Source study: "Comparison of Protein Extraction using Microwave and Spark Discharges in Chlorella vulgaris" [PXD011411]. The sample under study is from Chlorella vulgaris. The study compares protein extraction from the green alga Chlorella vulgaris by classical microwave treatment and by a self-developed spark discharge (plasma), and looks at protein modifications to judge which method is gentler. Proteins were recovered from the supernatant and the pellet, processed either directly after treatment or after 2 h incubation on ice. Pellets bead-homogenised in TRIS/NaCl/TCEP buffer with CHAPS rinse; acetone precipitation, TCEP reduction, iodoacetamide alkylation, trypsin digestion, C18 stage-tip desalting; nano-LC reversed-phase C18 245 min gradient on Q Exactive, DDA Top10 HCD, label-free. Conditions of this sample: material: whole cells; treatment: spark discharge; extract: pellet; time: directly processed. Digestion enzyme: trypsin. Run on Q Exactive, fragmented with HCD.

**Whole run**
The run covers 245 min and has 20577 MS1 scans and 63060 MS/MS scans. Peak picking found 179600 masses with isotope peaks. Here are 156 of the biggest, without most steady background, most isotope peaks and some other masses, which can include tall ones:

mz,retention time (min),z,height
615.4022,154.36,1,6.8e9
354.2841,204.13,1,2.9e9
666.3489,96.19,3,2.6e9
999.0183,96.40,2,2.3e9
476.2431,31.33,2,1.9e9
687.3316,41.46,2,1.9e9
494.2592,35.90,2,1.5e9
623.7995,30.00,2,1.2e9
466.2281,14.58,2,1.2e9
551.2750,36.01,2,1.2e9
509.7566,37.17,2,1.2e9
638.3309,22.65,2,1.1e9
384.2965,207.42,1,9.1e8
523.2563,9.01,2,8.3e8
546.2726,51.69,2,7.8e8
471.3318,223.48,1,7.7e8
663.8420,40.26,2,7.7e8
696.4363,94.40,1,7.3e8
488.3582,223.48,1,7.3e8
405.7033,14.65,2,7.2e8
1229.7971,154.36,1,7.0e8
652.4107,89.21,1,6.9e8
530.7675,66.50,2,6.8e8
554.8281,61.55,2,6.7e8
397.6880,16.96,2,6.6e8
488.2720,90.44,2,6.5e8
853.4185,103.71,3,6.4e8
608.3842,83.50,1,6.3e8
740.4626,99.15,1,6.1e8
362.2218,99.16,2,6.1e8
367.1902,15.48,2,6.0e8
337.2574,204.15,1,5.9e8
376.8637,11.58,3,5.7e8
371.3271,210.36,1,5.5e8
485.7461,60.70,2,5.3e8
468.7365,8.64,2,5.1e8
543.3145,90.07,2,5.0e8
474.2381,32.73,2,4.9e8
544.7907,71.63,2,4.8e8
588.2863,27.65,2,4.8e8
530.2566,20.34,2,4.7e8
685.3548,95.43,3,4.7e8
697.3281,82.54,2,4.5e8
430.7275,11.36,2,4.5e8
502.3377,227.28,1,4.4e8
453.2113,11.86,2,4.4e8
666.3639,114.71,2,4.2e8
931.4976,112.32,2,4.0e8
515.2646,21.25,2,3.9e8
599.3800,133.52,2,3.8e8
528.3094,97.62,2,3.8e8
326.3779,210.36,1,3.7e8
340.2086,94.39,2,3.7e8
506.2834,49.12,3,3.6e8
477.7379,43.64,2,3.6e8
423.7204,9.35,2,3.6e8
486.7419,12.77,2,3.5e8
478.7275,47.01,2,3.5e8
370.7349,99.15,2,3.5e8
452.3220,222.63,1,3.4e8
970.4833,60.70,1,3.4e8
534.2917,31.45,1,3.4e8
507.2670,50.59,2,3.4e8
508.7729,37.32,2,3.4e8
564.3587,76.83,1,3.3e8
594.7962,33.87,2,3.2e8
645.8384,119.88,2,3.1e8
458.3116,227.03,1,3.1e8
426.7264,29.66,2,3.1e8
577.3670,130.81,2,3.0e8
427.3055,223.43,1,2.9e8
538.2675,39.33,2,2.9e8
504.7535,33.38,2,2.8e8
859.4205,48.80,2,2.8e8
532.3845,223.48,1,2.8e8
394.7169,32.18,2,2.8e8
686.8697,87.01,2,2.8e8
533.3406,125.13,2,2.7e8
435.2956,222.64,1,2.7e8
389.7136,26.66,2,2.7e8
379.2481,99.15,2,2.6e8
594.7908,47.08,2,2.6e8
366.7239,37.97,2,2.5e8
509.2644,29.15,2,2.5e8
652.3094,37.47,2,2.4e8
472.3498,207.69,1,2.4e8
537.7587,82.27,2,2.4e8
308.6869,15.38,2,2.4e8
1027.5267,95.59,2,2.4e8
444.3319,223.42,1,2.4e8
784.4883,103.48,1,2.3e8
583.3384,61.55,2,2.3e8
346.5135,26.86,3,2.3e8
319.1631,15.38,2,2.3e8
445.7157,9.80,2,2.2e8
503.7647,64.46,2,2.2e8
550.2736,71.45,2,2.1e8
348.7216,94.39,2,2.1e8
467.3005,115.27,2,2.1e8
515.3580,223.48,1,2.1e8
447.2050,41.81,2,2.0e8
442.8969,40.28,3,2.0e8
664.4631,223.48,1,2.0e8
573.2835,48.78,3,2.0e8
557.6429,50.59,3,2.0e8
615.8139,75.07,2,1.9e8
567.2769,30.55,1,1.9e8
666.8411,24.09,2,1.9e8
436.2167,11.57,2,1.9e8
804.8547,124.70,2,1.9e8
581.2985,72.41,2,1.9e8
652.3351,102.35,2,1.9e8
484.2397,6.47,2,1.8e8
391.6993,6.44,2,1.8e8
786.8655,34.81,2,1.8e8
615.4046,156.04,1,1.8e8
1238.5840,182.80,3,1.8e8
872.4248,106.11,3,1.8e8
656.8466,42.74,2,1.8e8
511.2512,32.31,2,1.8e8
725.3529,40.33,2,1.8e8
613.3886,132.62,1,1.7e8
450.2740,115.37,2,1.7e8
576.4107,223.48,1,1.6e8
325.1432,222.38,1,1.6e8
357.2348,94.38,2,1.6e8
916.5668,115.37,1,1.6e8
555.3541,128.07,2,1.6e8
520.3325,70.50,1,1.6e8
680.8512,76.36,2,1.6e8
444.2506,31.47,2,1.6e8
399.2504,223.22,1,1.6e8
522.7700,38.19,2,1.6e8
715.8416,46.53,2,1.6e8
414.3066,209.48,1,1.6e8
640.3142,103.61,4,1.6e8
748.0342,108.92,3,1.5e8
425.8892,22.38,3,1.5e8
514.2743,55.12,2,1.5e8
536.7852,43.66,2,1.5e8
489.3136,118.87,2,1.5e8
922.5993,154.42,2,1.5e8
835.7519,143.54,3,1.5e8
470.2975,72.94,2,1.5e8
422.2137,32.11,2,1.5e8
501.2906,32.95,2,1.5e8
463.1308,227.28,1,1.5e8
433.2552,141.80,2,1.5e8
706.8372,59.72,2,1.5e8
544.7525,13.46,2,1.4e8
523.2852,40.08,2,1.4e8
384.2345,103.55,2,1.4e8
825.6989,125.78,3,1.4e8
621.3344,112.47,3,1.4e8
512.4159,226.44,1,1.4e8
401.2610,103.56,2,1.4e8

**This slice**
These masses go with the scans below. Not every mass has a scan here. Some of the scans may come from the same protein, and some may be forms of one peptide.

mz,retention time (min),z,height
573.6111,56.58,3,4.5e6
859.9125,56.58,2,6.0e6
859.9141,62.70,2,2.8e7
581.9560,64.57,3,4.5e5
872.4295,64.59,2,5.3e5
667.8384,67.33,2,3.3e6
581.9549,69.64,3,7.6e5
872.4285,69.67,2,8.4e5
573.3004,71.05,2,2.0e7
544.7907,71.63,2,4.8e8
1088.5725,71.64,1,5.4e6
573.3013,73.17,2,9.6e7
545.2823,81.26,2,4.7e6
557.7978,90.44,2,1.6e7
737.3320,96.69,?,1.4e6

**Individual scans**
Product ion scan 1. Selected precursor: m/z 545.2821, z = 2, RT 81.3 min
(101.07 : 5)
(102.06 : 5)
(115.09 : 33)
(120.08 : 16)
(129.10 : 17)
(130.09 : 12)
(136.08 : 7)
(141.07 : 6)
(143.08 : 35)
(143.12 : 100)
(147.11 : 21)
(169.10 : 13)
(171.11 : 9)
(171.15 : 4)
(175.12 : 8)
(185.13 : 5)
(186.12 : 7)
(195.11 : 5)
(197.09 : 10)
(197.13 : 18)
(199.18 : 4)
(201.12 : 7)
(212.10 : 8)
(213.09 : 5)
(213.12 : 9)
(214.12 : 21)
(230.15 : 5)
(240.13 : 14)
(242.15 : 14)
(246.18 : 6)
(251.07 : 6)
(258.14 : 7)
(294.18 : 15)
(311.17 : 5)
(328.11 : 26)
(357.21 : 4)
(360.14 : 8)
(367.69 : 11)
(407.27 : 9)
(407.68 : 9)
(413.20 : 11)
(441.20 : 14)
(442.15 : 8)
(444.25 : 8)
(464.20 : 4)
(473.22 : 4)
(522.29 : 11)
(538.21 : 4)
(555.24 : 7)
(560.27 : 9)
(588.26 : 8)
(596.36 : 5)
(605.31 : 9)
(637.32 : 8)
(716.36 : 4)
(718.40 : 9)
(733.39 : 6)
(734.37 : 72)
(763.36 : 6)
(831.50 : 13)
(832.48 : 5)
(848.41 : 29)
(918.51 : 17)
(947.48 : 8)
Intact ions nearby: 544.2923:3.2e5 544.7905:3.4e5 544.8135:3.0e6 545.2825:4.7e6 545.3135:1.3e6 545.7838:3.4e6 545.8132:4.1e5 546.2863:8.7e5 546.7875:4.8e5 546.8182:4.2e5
Peak identities: y1+ at 147.11, y2+ at 294.18, y3+ at 407.27, y4+ at 522.29, y5+ at 637.32, y6+ at 734.37, y6++ at 367.69, y7+ at 848.41, y8+ at 947.48, b2+ at 143.08, b3+ at 242.15, y1-H2O+ at 129.10, y1-NH3+ at 130.09, y6-H2O+ at 716.36, a2+ at 115.09, internal PDN(+0.98) at 328.11, internal PDN(+0.98)L at 441.20, internal PDN(+0.98)LF at 588.26, imm. F at 120.08
Best hit: AAVNPDN(+0.98)LFK, 99%
Source protein: Antifreeze protein (D9Q98_007846, A0A9D4THN4)

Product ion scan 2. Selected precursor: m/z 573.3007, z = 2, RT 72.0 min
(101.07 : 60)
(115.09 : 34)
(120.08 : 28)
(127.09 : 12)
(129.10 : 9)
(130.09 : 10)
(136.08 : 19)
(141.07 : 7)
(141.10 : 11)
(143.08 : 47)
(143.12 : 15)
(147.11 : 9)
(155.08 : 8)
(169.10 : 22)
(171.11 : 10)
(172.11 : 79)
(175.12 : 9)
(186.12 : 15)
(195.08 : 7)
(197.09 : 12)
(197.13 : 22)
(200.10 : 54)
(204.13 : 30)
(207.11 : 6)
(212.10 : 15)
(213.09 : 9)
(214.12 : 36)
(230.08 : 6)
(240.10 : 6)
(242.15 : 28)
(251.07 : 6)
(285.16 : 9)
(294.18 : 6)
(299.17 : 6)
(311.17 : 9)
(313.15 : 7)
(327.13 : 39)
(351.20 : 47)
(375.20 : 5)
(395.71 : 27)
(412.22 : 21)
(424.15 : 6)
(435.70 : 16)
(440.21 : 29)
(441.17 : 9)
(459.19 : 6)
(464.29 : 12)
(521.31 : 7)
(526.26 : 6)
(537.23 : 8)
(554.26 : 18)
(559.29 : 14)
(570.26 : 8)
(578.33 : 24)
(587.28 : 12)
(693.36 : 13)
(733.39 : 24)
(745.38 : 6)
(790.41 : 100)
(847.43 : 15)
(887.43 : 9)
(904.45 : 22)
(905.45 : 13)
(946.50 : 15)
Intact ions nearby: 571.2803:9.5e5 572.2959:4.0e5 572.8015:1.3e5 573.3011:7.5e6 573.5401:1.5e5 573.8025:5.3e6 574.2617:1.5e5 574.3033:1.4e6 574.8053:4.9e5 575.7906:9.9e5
Peak identities: y1+ at 147.11, y2+ at 294.18, y4+ at 521.31, y5+ at 693.36, y6+ at 790.41, y6++ at 395.71, y7+ at 904.45, b2+ at 143.08, b3+ at 242.15, y1-H2O+ at 129.10, y1-NH3+ at 130.09, y7-NH3+ at 887.43, a2+ at 115.09, internal AVN at 285.16, internal VNP at 311.17, internal NLF at 375.20, imm. F at 120.08
Best hit: AAVNPD(+57.02)NLFK, 30% or AAVNPDNLFK(+57.02), 20% or other, 50%
Source protein: Antifreeze protein (D9Q98_007846, A0A9D4THN4), if the peptide is right

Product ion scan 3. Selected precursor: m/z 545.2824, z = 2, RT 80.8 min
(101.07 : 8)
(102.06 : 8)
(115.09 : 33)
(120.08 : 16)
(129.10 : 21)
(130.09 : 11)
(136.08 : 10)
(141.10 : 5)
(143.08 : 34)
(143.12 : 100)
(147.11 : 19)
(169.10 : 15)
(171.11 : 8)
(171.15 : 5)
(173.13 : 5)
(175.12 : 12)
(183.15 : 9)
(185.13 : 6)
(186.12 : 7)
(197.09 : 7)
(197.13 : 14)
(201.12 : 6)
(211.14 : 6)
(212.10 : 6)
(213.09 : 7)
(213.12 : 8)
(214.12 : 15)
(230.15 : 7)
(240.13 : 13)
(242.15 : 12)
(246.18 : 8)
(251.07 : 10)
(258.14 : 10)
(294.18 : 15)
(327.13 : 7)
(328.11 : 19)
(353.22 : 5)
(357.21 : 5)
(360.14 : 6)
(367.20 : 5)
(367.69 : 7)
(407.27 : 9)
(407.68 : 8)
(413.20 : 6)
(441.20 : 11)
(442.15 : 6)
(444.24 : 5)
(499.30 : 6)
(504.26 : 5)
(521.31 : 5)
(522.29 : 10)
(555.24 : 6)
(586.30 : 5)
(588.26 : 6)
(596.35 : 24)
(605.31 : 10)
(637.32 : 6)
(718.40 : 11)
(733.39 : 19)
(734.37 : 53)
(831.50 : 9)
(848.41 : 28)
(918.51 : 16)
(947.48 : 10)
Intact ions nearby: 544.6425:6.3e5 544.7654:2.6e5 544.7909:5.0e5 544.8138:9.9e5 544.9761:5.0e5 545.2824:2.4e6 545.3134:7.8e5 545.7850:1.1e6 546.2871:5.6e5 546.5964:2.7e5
The same precursor as scan 1. Shared peaks include scan 1's y2+, y3+, y4+, y5+, y6+, y6++, y7+ and y8+.
Peak identities: y1+ at 147.11, y2+ at 294.18, y3+ at 407.27, y4+ at 522.29, y5+ at 637.32, y6+ at 734.37, y6++ at 367.69, y7+ at 848.41, y8+ at 947.48, b2+ at 143.08, b3+ at 242.15, y1-H2O+ at 129.10, y1-NH3+ at 130.09, a2+ at 115.09, internal NPD at 327.13, internal PDN(+0.98) at 328.11, internal PDN(+0.98)L at 441.20, internal NPDN(+0.98) at 442.15, internal PDN(+0.98)LF at 588.26, imm. F at 120.08
Best hit: AAVNPDN(+0.98)LFK, 90% or AAVN(+0.98)PDNLFK, 5%
Source protein: Antifreeze protein (D9Q98_007846, A0A9D4THN4)

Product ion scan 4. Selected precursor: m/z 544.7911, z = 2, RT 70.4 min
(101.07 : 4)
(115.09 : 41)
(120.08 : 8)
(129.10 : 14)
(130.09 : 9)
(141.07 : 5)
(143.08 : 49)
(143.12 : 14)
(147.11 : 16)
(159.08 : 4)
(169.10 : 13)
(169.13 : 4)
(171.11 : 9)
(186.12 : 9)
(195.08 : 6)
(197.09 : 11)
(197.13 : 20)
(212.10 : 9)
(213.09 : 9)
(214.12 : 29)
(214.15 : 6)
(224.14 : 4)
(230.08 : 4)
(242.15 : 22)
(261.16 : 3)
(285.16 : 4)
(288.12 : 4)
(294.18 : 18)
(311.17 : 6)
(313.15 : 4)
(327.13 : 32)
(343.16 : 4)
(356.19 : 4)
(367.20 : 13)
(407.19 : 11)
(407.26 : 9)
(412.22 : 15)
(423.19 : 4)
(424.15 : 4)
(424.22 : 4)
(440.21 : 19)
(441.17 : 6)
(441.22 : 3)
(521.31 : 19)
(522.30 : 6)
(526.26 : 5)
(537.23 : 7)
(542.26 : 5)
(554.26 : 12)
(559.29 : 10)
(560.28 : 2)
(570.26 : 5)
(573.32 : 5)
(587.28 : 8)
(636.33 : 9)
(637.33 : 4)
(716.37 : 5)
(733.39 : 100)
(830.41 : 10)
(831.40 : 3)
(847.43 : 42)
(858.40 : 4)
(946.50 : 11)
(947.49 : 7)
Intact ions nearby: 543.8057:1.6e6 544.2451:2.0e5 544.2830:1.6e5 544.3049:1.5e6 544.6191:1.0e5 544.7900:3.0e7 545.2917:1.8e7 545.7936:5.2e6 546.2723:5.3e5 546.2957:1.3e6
Compared with scan 1, the neutral mass is about 0.98 Da lighter. Shared peaks include that scan's b2+, b3+, y1+, y2+ and y3+. Shifted by that mass, divided by the ion's charge: scan 1's y4+ to 521.31, y5+ to 636.33, y6+ to 733.39, y6++ to 367.20, y7+ to 847.43.
Peak identities: y1+ at 147.11, y2+ at 294.18, y3+ at 407.26, y4+ at 521.31, y5+ at 636.33, y6+ at 733.39, y6++ at 367.20, y7+ at 847.43, y7++ at 424.22, y8+ at 946.50, b2+ at 143.08, b3+ at 242.15, b4+ at 356.19, y1-H2O+ at 129.10, y1-NH3+ at 130.09, y6-NH3+ at 716.37, y7-NH3+ at 830.41, b3-H2O+ at 224.14, a2+ at 115.09, a3+ at 214.15, internal AV-CO at 143.12, internal AV at 171.11, internal VN-CO at 186.12, internal NP at 212.10, internal PD at 213.09, internal VN at 214.12, internal DN at 230.08, internal AVN at 285.16, internal VNP at 311.17, internal NPD at 327.13, internal DNL at 343.16, internal PDNL at 440.21, internal NPDN at 441.17, internal PDNLF at 587.28, imm. F at 120.08
Best hit: AAVNPDNLFK, 99%
Source protein: Antifreeze protein (D9Q98_007846, A0A9D4THN4)

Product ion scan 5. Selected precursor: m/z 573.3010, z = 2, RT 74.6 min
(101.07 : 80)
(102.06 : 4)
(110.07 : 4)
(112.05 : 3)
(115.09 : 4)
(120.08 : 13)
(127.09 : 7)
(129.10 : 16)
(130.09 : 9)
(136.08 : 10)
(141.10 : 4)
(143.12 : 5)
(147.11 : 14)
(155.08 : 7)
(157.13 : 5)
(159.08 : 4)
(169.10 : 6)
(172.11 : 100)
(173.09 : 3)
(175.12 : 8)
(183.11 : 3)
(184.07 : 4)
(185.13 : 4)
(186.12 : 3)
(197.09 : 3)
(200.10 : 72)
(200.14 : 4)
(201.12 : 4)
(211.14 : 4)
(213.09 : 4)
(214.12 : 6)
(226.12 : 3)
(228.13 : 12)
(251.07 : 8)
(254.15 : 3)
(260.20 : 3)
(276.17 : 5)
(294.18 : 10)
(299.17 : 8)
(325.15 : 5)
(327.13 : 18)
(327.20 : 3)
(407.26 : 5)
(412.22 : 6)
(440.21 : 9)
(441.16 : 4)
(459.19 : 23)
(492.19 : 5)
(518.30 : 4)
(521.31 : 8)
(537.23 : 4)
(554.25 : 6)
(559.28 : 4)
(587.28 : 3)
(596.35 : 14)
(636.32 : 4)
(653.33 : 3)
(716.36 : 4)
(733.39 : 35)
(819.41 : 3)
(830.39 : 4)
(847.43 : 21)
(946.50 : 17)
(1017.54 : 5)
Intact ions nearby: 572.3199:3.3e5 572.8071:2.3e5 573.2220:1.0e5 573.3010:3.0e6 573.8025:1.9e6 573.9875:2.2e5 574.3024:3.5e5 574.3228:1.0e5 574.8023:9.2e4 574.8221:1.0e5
Against scan 4, the neutral mass is about 57.02 Da heavier. The peaks in common include scan 4's y1+, y2+, y3+, y4+, y6+, y7+ and y8+. Moved by the same mass: scan 4's b2+ to 200.10, b3+ to 299.17.
Peak identities: y1+ at 147.11, y2+ at 294.18, y3+ at 407.26, y4+ at 521.31, y6+ at 733.39, y7+ at 847.43, y8+ at 946.50, y9+ at 1017.54, b2+ at 200.10, b3+ at 299.17, y1-H2O+ at 129.10, y1-NH3+ at 130.09, y6-NH3+ at 716.36, a1+ at 101.07, a2+ at 172.11, internal VN-CO at 186.12, internal NL-CO at 200.14, internal PD at 213.09, internal VN at 214.12, internal NL at 228.13, internal NPD at 327.13, internal PDNL at 440.21, internal PDNLF at 587.28, imm. F at 120.08
Best hit: (+57.02)-AAVNPDNLFK, 85% or other, 15%
Source protein: Antifreeze protein (D9Q98_007846, A0A9D4THN4)

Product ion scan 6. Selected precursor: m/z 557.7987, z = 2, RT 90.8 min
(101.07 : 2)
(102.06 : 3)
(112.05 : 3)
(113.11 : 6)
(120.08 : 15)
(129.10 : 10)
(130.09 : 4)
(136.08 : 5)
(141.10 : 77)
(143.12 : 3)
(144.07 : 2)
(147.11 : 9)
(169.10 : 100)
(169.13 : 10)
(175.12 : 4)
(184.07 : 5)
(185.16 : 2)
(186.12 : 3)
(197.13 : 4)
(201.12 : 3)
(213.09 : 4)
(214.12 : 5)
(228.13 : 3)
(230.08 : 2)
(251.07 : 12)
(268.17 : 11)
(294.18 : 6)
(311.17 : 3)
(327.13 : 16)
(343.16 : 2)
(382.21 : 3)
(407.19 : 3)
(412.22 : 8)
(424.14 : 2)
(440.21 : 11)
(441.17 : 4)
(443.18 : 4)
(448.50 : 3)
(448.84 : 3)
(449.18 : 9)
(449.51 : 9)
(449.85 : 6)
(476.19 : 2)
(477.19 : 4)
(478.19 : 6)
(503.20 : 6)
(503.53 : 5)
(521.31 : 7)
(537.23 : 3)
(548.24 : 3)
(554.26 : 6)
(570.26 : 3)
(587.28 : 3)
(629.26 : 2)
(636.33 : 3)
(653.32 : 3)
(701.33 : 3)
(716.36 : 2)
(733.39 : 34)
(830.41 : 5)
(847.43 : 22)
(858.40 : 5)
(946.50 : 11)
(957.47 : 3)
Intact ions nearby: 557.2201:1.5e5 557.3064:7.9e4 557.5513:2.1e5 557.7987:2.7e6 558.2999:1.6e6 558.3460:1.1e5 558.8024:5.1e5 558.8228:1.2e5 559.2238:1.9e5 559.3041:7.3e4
Compared with scan 4, this peptide measures about 26.02 Da heavier. Recurring here: that scan's y1+, y2+, y4+, y6+, y7+ and y8+. Moved by the same mass: that scan's b2+ to 169.10, b3+ to 268.17, b4+ to 382.21.
Peak identities: y1+ at 147.11, y2+ at 294.18, y4+ at 521.31, y6+ at 733.39, y7+ at 847.43, y8+ at 946.50, b2+ at 169.10, b3+ at 268.17, b4+ at 382.21, y1-H2O+ at 129.10, y1-NH3+ at 130.09, y6-NH3+ at 716.36, y7-NH3+ at 830.41, a2+ at 141.10, internal VN-CO at 186.12, internal PD at 213.09, internal VN at 214.12, internal NL at 228.13, internal DN at 230.08, internal VNP at 311.17, internal NPD at 327.13, internal DNL at 343.16, internal PDNL at 440.21, internal PDNLF at 587.28, imm. F at 120.08
Best hit: (+26.02)-AAVNPDNLFK, 85% or other, 15%
Source protein: Antifreeze protein (D9Q98_007846, A0A9D4THN4)

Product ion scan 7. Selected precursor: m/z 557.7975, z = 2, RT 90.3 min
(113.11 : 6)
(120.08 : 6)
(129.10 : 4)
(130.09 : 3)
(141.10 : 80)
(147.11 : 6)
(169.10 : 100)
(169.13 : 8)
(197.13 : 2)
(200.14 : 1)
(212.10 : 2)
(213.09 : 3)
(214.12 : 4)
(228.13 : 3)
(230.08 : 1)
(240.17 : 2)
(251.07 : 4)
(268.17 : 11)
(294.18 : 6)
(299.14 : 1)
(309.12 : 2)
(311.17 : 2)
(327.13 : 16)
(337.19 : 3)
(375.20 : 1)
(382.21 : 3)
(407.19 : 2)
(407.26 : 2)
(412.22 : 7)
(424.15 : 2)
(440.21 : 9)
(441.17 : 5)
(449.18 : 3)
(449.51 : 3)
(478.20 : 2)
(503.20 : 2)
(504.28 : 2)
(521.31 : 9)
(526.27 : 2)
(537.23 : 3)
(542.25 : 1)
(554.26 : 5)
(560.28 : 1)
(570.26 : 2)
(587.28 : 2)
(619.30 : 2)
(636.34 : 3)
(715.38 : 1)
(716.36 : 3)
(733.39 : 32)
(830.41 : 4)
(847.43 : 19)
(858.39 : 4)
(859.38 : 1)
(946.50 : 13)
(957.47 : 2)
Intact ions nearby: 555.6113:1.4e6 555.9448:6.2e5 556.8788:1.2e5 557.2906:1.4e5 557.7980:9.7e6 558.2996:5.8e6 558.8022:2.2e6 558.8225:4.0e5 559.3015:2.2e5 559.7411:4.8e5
The same precursor as scan 6. The peaks in common include scan 6's b3+, b4+, y1+, y2+, y4+, y6+, y7+ and y8+.
Peak identities: y1+ at 147.11, y2+ at 294.18, y3+ at 407.26, y4+ at 521.31, y5+ at 636.34, y6+ at 733.39, y7+ at 847.43, y8+ at 946.50, b2+ at 169.10, b3+ at 268.17, b4+ at 382.21, y1-H2O+ at 129.10, y1-NH3+ at 130.09, y4-NH3+ at 504.28, y6-H2O+ at 715.38, y6-NH3+ at 716.36, y7-NH3+ at 830.41, a2+ at 141.10, a3+ at 240.17, internal NL-CO at 200.14, internal NP at 212.10, internal PD at 213.09, internal VN at 214.12, internal NL at 228.13, internal DN at 230.08, internal VNP at 311.17, internal NPD at 327.13, internal NLF at 375.20, internal PDNL at 440.21, internal NPDN at 441.17, internal PDNLF at 587.28, imm. F at 120.08
Best hit: (+26.02)-AAVNPDNLFK, 85% or other, 15%
Source protein: Antifreeze protein (D9Q98_007846, A0A9D4THN4)

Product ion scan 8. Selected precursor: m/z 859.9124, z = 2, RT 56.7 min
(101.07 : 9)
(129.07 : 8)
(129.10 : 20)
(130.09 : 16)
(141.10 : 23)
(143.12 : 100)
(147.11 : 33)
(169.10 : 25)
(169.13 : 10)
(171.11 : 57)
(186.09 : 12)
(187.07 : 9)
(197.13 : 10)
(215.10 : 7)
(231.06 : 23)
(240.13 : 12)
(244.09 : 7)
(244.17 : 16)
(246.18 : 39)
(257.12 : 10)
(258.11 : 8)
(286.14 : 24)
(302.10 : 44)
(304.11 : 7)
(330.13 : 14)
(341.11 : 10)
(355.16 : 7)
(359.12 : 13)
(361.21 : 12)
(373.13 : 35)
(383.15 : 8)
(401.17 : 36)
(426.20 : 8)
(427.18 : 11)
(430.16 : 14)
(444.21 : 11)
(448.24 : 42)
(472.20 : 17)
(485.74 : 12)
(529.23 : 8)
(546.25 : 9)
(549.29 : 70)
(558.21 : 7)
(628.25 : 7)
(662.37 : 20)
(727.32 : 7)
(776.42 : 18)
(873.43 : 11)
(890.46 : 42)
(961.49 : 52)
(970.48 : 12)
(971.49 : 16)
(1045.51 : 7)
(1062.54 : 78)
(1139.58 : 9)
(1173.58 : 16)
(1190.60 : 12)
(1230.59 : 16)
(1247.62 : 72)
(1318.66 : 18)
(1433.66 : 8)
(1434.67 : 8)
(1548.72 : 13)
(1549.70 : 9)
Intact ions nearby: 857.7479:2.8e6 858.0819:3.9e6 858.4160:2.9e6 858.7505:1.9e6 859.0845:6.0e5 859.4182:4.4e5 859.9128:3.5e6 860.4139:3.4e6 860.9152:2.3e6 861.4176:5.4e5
Peak identities: y1+ at 147.11, y2+ at 246.18, y3+ at 361.21, y4+ at 448.24, y5+ at 549.29, y6+ at 662.37, y7+ at 776.42, y8+ at 890.46, y9+ at 961.49, y10+ at 1062.54, y11+ at 1190.60, y12+ at 1247.62, y13+ at 1318.66, y15+ at 1548.72, b2+ at 171.11, b3+ at 286.14, b4+ at 401.17, b5+ at 472.20, b6+ at 529.23, y1-H2O+ at 129.10, y1-NH3+ at 130.09, y8-NH3+ at 873.43, y10-NH3+ at 1045.51, y11-NH3+ at 1173.58, y12-NH3+ at 1230.59, b4-H2O+ at 383.15, a2+ at 143.12, a5+ at 444.21, internal AG at 129.07, internal GQ at 186.09, internal N(+0.98)A at 187.07, internal VD at 215.10, internal DN(+0.98) at 231.06, internal N(+0.98)AG at 244.09, internal AGQ at 257.12, internal DN(+0.98)A at 302.10, internal TSD at 304.11, internal VDN(+0.98) at 330.13, internal DN(+0.98)AG at 359.12, imm. Q at 101.07
Best hit: AVDN(+0.98)AGQTANNITSDVK, 99%
Source protein: Antifreeze protein (D9Q98_007846, A0A9D4THN4)

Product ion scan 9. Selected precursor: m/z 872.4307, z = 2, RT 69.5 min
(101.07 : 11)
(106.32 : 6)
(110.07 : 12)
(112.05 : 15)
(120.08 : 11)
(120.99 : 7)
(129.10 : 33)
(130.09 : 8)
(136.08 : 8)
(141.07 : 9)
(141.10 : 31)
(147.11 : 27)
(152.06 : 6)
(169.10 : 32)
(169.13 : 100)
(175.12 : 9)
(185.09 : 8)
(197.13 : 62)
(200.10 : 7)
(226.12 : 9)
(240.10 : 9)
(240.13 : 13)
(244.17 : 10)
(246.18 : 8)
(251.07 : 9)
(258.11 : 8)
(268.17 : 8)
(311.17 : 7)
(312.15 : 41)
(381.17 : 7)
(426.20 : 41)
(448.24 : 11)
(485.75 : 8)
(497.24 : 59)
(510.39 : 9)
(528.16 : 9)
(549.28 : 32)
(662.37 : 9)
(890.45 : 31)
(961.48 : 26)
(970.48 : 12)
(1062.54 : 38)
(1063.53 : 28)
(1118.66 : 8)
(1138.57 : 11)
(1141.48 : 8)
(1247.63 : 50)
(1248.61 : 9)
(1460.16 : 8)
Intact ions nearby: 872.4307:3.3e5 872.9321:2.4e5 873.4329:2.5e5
Against scan 8, the neutral mass is about 25.04 Da heavier. Shared peaks include that scan's y2+, y4+, y5+, y6+, y8+, y9+, y10+ and y12+. Moved by the same mass: that scan's b4+ to 426.20, b5+ to 497.24.
Peak identities: y1+ at 147.11, y2+ at 246.18, y4+ at 448.24, y5+ at 549.28, y6+ at 662.37, y8+ at 890.45, y9+ at 961.48, y10+ at 1062.54, y12+ at 1247.63, b2+ at 197.13, b3+ at 312.15, b4+ at 426.20, b5+ at 497.24, y1-H2O+ at 129.10, y1-NH3+ at 130.09, a2+ at 169.13, imm. Q at 101.07
Best hit: (+26.02)-AVDNAGQTANNITSDVK, 90%
Source protein: Antifreeze protein (D9Q98_007846, A0A9D4THN4)

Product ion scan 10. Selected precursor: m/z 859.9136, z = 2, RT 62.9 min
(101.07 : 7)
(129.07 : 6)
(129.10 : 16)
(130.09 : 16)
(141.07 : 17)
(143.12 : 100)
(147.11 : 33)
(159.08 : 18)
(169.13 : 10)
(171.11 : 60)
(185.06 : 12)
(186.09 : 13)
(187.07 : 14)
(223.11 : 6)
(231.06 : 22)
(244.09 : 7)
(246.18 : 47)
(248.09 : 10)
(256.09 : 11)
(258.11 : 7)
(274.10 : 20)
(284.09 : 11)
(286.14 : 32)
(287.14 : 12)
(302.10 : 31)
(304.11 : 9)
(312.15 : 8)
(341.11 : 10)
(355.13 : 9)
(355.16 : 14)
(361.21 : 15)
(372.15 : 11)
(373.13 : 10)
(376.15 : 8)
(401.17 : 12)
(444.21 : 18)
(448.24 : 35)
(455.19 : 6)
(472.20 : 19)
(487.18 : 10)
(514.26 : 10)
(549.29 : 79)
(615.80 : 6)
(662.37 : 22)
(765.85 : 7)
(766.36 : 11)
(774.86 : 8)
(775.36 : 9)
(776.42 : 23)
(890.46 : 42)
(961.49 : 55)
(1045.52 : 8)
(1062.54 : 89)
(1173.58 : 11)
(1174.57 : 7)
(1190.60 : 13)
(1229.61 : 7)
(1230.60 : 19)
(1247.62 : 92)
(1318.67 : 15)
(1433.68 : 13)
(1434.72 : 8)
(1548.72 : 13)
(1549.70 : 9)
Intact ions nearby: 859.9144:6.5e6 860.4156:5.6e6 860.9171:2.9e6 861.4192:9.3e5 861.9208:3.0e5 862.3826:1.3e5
Same precursor as scan 8, but 6 min later. Shared peaks include scan 8's y7+, y8+, y9+, y10+, y11+, y12+, y13+ and y15+.
Peak identities: y1+ at 147.11, y2+ at 246.18, y3+ at 361.21, y4+ at 448.24, y5+ at 549.29, y6+ at 662.37, y7+ at 776.42, y8+ at 890.46, y9+ at 961.49, y10+ at 1062.54, y11+ at 1190.60, y12+ at 1247.62, y13+ at 1318.67, y14+ at 1433.68, y15+ at 1548.72, y15++ at 774.86, b2+ at 171.11, b3+ at 286.14, b4+ at 401.17, b5+ at 472.20, y1-H2O+ at 129.10, y1-NH3+ at 130.09, y10-NH3+ at 1045.52, y11-NH3+ at 1173.58, y12-H2O+ at 1229.61, y12-NH3+ at 1230.60, y12-NH3++ at 615.80, y15-H2O++ at 765.85, a2+ at 143.12, a5+ at 444.21, internal AG at 129.07, internal N(+0.98)A-CO at 159.08, internal GQ at 186.09, internal N(+0.98)A at 187.07, internal DN(+0.98) at 231.06, internal N(+0.98)AG at 244.09, internal GQT at 287.14, internal DN(+0.98)A at 302.10, internal TSD at 304.11, internal N(+0.98)AGQ at 372.15, imm. Q at 101.07, y15-H2O++ iso1 at 766.36, y15++ iso1 at 775.36
Best hit: AVDN(+0.98)AGQTANNITSDVK, 99%
Source protein: Antifreeze protein (D9Q98_007846, A0A9D4THN4)

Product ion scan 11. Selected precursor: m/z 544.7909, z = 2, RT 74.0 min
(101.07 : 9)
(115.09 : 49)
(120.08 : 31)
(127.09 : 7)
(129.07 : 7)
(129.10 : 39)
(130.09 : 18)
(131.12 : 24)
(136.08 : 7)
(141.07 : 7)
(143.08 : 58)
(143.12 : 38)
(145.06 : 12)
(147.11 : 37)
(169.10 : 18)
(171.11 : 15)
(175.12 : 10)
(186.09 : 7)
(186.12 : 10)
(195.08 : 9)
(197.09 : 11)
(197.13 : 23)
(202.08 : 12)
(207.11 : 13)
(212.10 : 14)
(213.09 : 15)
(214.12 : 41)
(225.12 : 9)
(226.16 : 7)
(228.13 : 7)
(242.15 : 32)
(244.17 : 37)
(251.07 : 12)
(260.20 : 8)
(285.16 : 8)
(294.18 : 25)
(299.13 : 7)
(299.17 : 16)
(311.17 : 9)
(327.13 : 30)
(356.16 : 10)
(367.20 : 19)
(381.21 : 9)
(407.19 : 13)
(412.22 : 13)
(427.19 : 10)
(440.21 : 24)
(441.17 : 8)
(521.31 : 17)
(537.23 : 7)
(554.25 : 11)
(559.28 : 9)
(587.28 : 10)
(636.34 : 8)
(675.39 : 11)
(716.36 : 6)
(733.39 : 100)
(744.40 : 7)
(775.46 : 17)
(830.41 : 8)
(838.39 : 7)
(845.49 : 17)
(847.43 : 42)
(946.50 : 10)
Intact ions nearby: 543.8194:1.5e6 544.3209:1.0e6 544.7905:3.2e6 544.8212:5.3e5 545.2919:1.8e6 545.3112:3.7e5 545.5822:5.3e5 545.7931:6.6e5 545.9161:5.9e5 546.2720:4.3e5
Same precursor as scan 4, but 4 min later. Recurring here: scan 4's y1+, y2+, y4+, y5+, y6+, y6++, y7+ and y8+.
Peak identities: y1+ at 147.11, y2+ at 294.18, y4+ at 521.31, y5+ at 636.34, y6+ at 733.39, y6++ at 367.20, y7+ at 847.43, y8+ at 946.50, b2+ at 143.08, b3+ at 242.15, y1-H2O+ at 129.10, y1-NH3+ at 130.09, y6-NH3+ at 716.36, y7-NH3+ at 830.41, a2+ at 115.09, internal AV-CO at 143.12, internal AV at 171.11, internal VN-CO at 186.12, internal NP at 212.10, internal PD at 213.09, internal VN at 214.12, internal NL at 228.13, internal AVN at 285.16, internal VNP at 311.17, internal NPD at 327.13, internal PDNL at 440.21, internal PDNLF at 587.28, imm. F at 120.08
Best hit: AAVNPDNLFK, 99%
Source protein: Antifreeze protein (D9Q98_007846, A0A9D4THN4)

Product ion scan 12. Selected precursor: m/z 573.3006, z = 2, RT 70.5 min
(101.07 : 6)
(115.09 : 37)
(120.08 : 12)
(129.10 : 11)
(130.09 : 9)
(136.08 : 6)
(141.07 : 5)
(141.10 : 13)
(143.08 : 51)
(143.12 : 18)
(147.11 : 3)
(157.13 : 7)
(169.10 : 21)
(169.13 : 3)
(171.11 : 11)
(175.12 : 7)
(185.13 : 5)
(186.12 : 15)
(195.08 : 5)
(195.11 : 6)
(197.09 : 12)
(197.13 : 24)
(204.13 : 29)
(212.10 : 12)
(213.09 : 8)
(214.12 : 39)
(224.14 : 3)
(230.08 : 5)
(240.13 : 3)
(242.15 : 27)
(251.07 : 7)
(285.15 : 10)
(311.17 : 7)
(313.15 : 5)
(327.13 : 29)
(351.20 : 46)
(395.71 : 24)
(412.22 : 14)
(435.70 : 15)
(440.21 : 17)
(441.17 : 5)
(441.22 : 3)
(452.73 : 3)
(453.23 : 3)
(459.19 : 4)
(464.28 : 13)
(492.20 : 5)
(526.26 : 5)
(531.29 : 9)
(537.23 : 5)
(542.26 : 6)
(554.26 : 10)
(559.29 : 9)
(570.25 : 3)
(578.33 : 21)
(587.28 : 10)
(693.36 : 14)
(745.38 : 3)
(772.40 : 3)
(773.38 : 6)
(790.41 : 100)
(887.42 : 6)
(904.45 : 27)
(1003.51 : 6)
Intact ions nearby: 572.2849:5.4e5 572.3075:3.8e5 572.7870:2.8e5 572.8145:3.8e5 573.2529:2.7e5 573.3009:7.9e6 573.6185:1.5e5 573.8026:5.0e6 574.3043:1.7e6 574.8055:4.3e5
Peak identities: none
Best hit: unknown

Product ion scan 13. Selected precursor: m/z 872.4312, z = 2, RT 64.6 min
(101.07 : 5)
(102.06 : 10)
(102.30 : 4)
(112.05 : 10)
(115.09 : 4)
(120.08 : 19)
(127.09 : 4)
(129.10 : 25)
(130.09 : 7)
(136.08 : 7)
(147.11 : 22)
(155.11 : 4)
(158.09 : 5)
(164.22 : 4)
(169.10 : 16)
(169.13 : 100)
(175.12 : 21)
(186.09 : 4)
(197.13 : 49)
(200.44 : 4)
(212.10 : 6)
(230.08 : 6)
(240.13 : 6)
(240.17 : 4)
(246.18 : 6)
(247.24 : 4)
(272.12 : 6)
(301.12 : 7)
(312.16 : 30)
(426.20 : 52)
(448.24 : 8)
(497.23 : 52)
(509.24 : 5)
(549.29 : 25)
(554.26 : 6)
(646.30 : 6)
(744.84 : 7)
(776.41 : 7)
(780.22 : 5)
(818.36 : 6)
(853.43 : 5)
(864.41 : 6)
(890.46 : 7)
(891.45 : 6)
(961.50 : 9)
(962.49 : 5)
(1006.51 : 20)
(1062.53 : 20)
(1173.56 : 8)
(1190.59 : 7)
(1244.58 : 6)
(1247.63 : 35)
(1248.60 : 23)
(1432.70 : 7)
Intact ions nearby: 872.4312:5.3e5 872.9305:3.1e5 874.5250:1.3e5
The same precursor as scan 9, but 5 min earlier. Shared peaks include that scan's y1+, y2+, y4+, y5+, y8+, y9+, y10+ and y12+.
Peak identities: y1+ at 147.11, y2+ at 246.18, y4+ at 448.24, y5+ at 549.29, y7+ at 776.41, y8+ at 890.46, y9+ at 961.50, y10+ at 1062.53, y11+ at 1190.59, y12+ at 1247.63, y14+ at 1432.70, b2+ at 197.13, b3+ at 312.16, b4+ at 426.20, b5+ at 497.23, b6+ at 554.26, y1-H2O+ at 129.10, y1-NH3+ at 130.09, y11-NH3+ at 1173.56, a2+ at 169.13, internal NA-CO at 158.09, internal NA at 186.09, internal DN at 230.08, internal DNA at 301.12, imm. Q at 101.07
Best hit: (+26.02)-AVDNAGQTANNITSDVK, 90%
Source protein: Antifreeze protein (D9Q98_007846, A0A9D4THN4)

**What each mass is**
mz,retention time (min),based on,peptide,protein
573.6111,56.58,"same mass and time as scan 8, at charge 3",AVDN(+0.98)AGQTANNITSDVK,Antifreeze protein (A0A9D4THN4)
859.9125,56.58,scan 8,AVDN(+0.98)AGQTANNITSDVK,Antifreeze protein (A0A9D4THN4)
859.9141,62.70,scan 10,AVDN(+0.98)AGQTANNITSDVK,Antifreeze protein (A0A9D4THN4)
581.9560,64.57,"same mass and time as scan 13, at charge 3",(+26.02)-AVDNAGQTANNITSDVK,Antifreeze protein (A0A9D4THN4)
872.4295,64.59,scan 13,(+26.02)-AVDNAGQTANNITSDVK,Antifreeze protein (A0A9D4THN4)
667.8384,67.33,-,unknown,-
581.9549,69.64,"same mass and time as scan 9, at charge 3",(+26.02)-AVDNAGQTANNITSDVK,Antifreeze protein (A0A9D4THN4)
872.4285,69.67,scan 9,(+26.02)-AVDNAGQTANNITSDVK,Antifreeze protein (A0A9D4THN4)
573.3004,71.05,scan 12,unknown,-
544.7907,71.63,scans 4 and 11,AAVNPDNLFK,Antifreeze protein (A0A9D4THN4)
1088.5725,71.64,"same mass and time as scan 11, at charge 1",AAVNPDNLFK,Antifreeze protein (A0A9D4THN4)
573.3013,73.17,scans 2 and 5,(+57.02)-AAVNPDNLFK,Antifreeze protein (A0A9D4THN4)
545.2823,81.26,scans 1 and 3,AAVNPDN(+0.98)LFK,Antifreeze protein (A0A9D4THN4)
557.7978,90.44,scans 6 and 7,(+26.02)-AAVNPDNLFK,Antifreeze protein (A0A9D4THN4)
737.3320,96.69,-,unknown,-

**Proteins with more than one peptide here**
- Scans 1, 3, 4, 5, 6, 7, 8, 9, 10, 11 and 13: 2 peptides of Antifreeze protein (D9Q98_007846, A0A9D4THN4). These scans cover residues 249-275 of its 276 residues. Scan 2 may belong here too.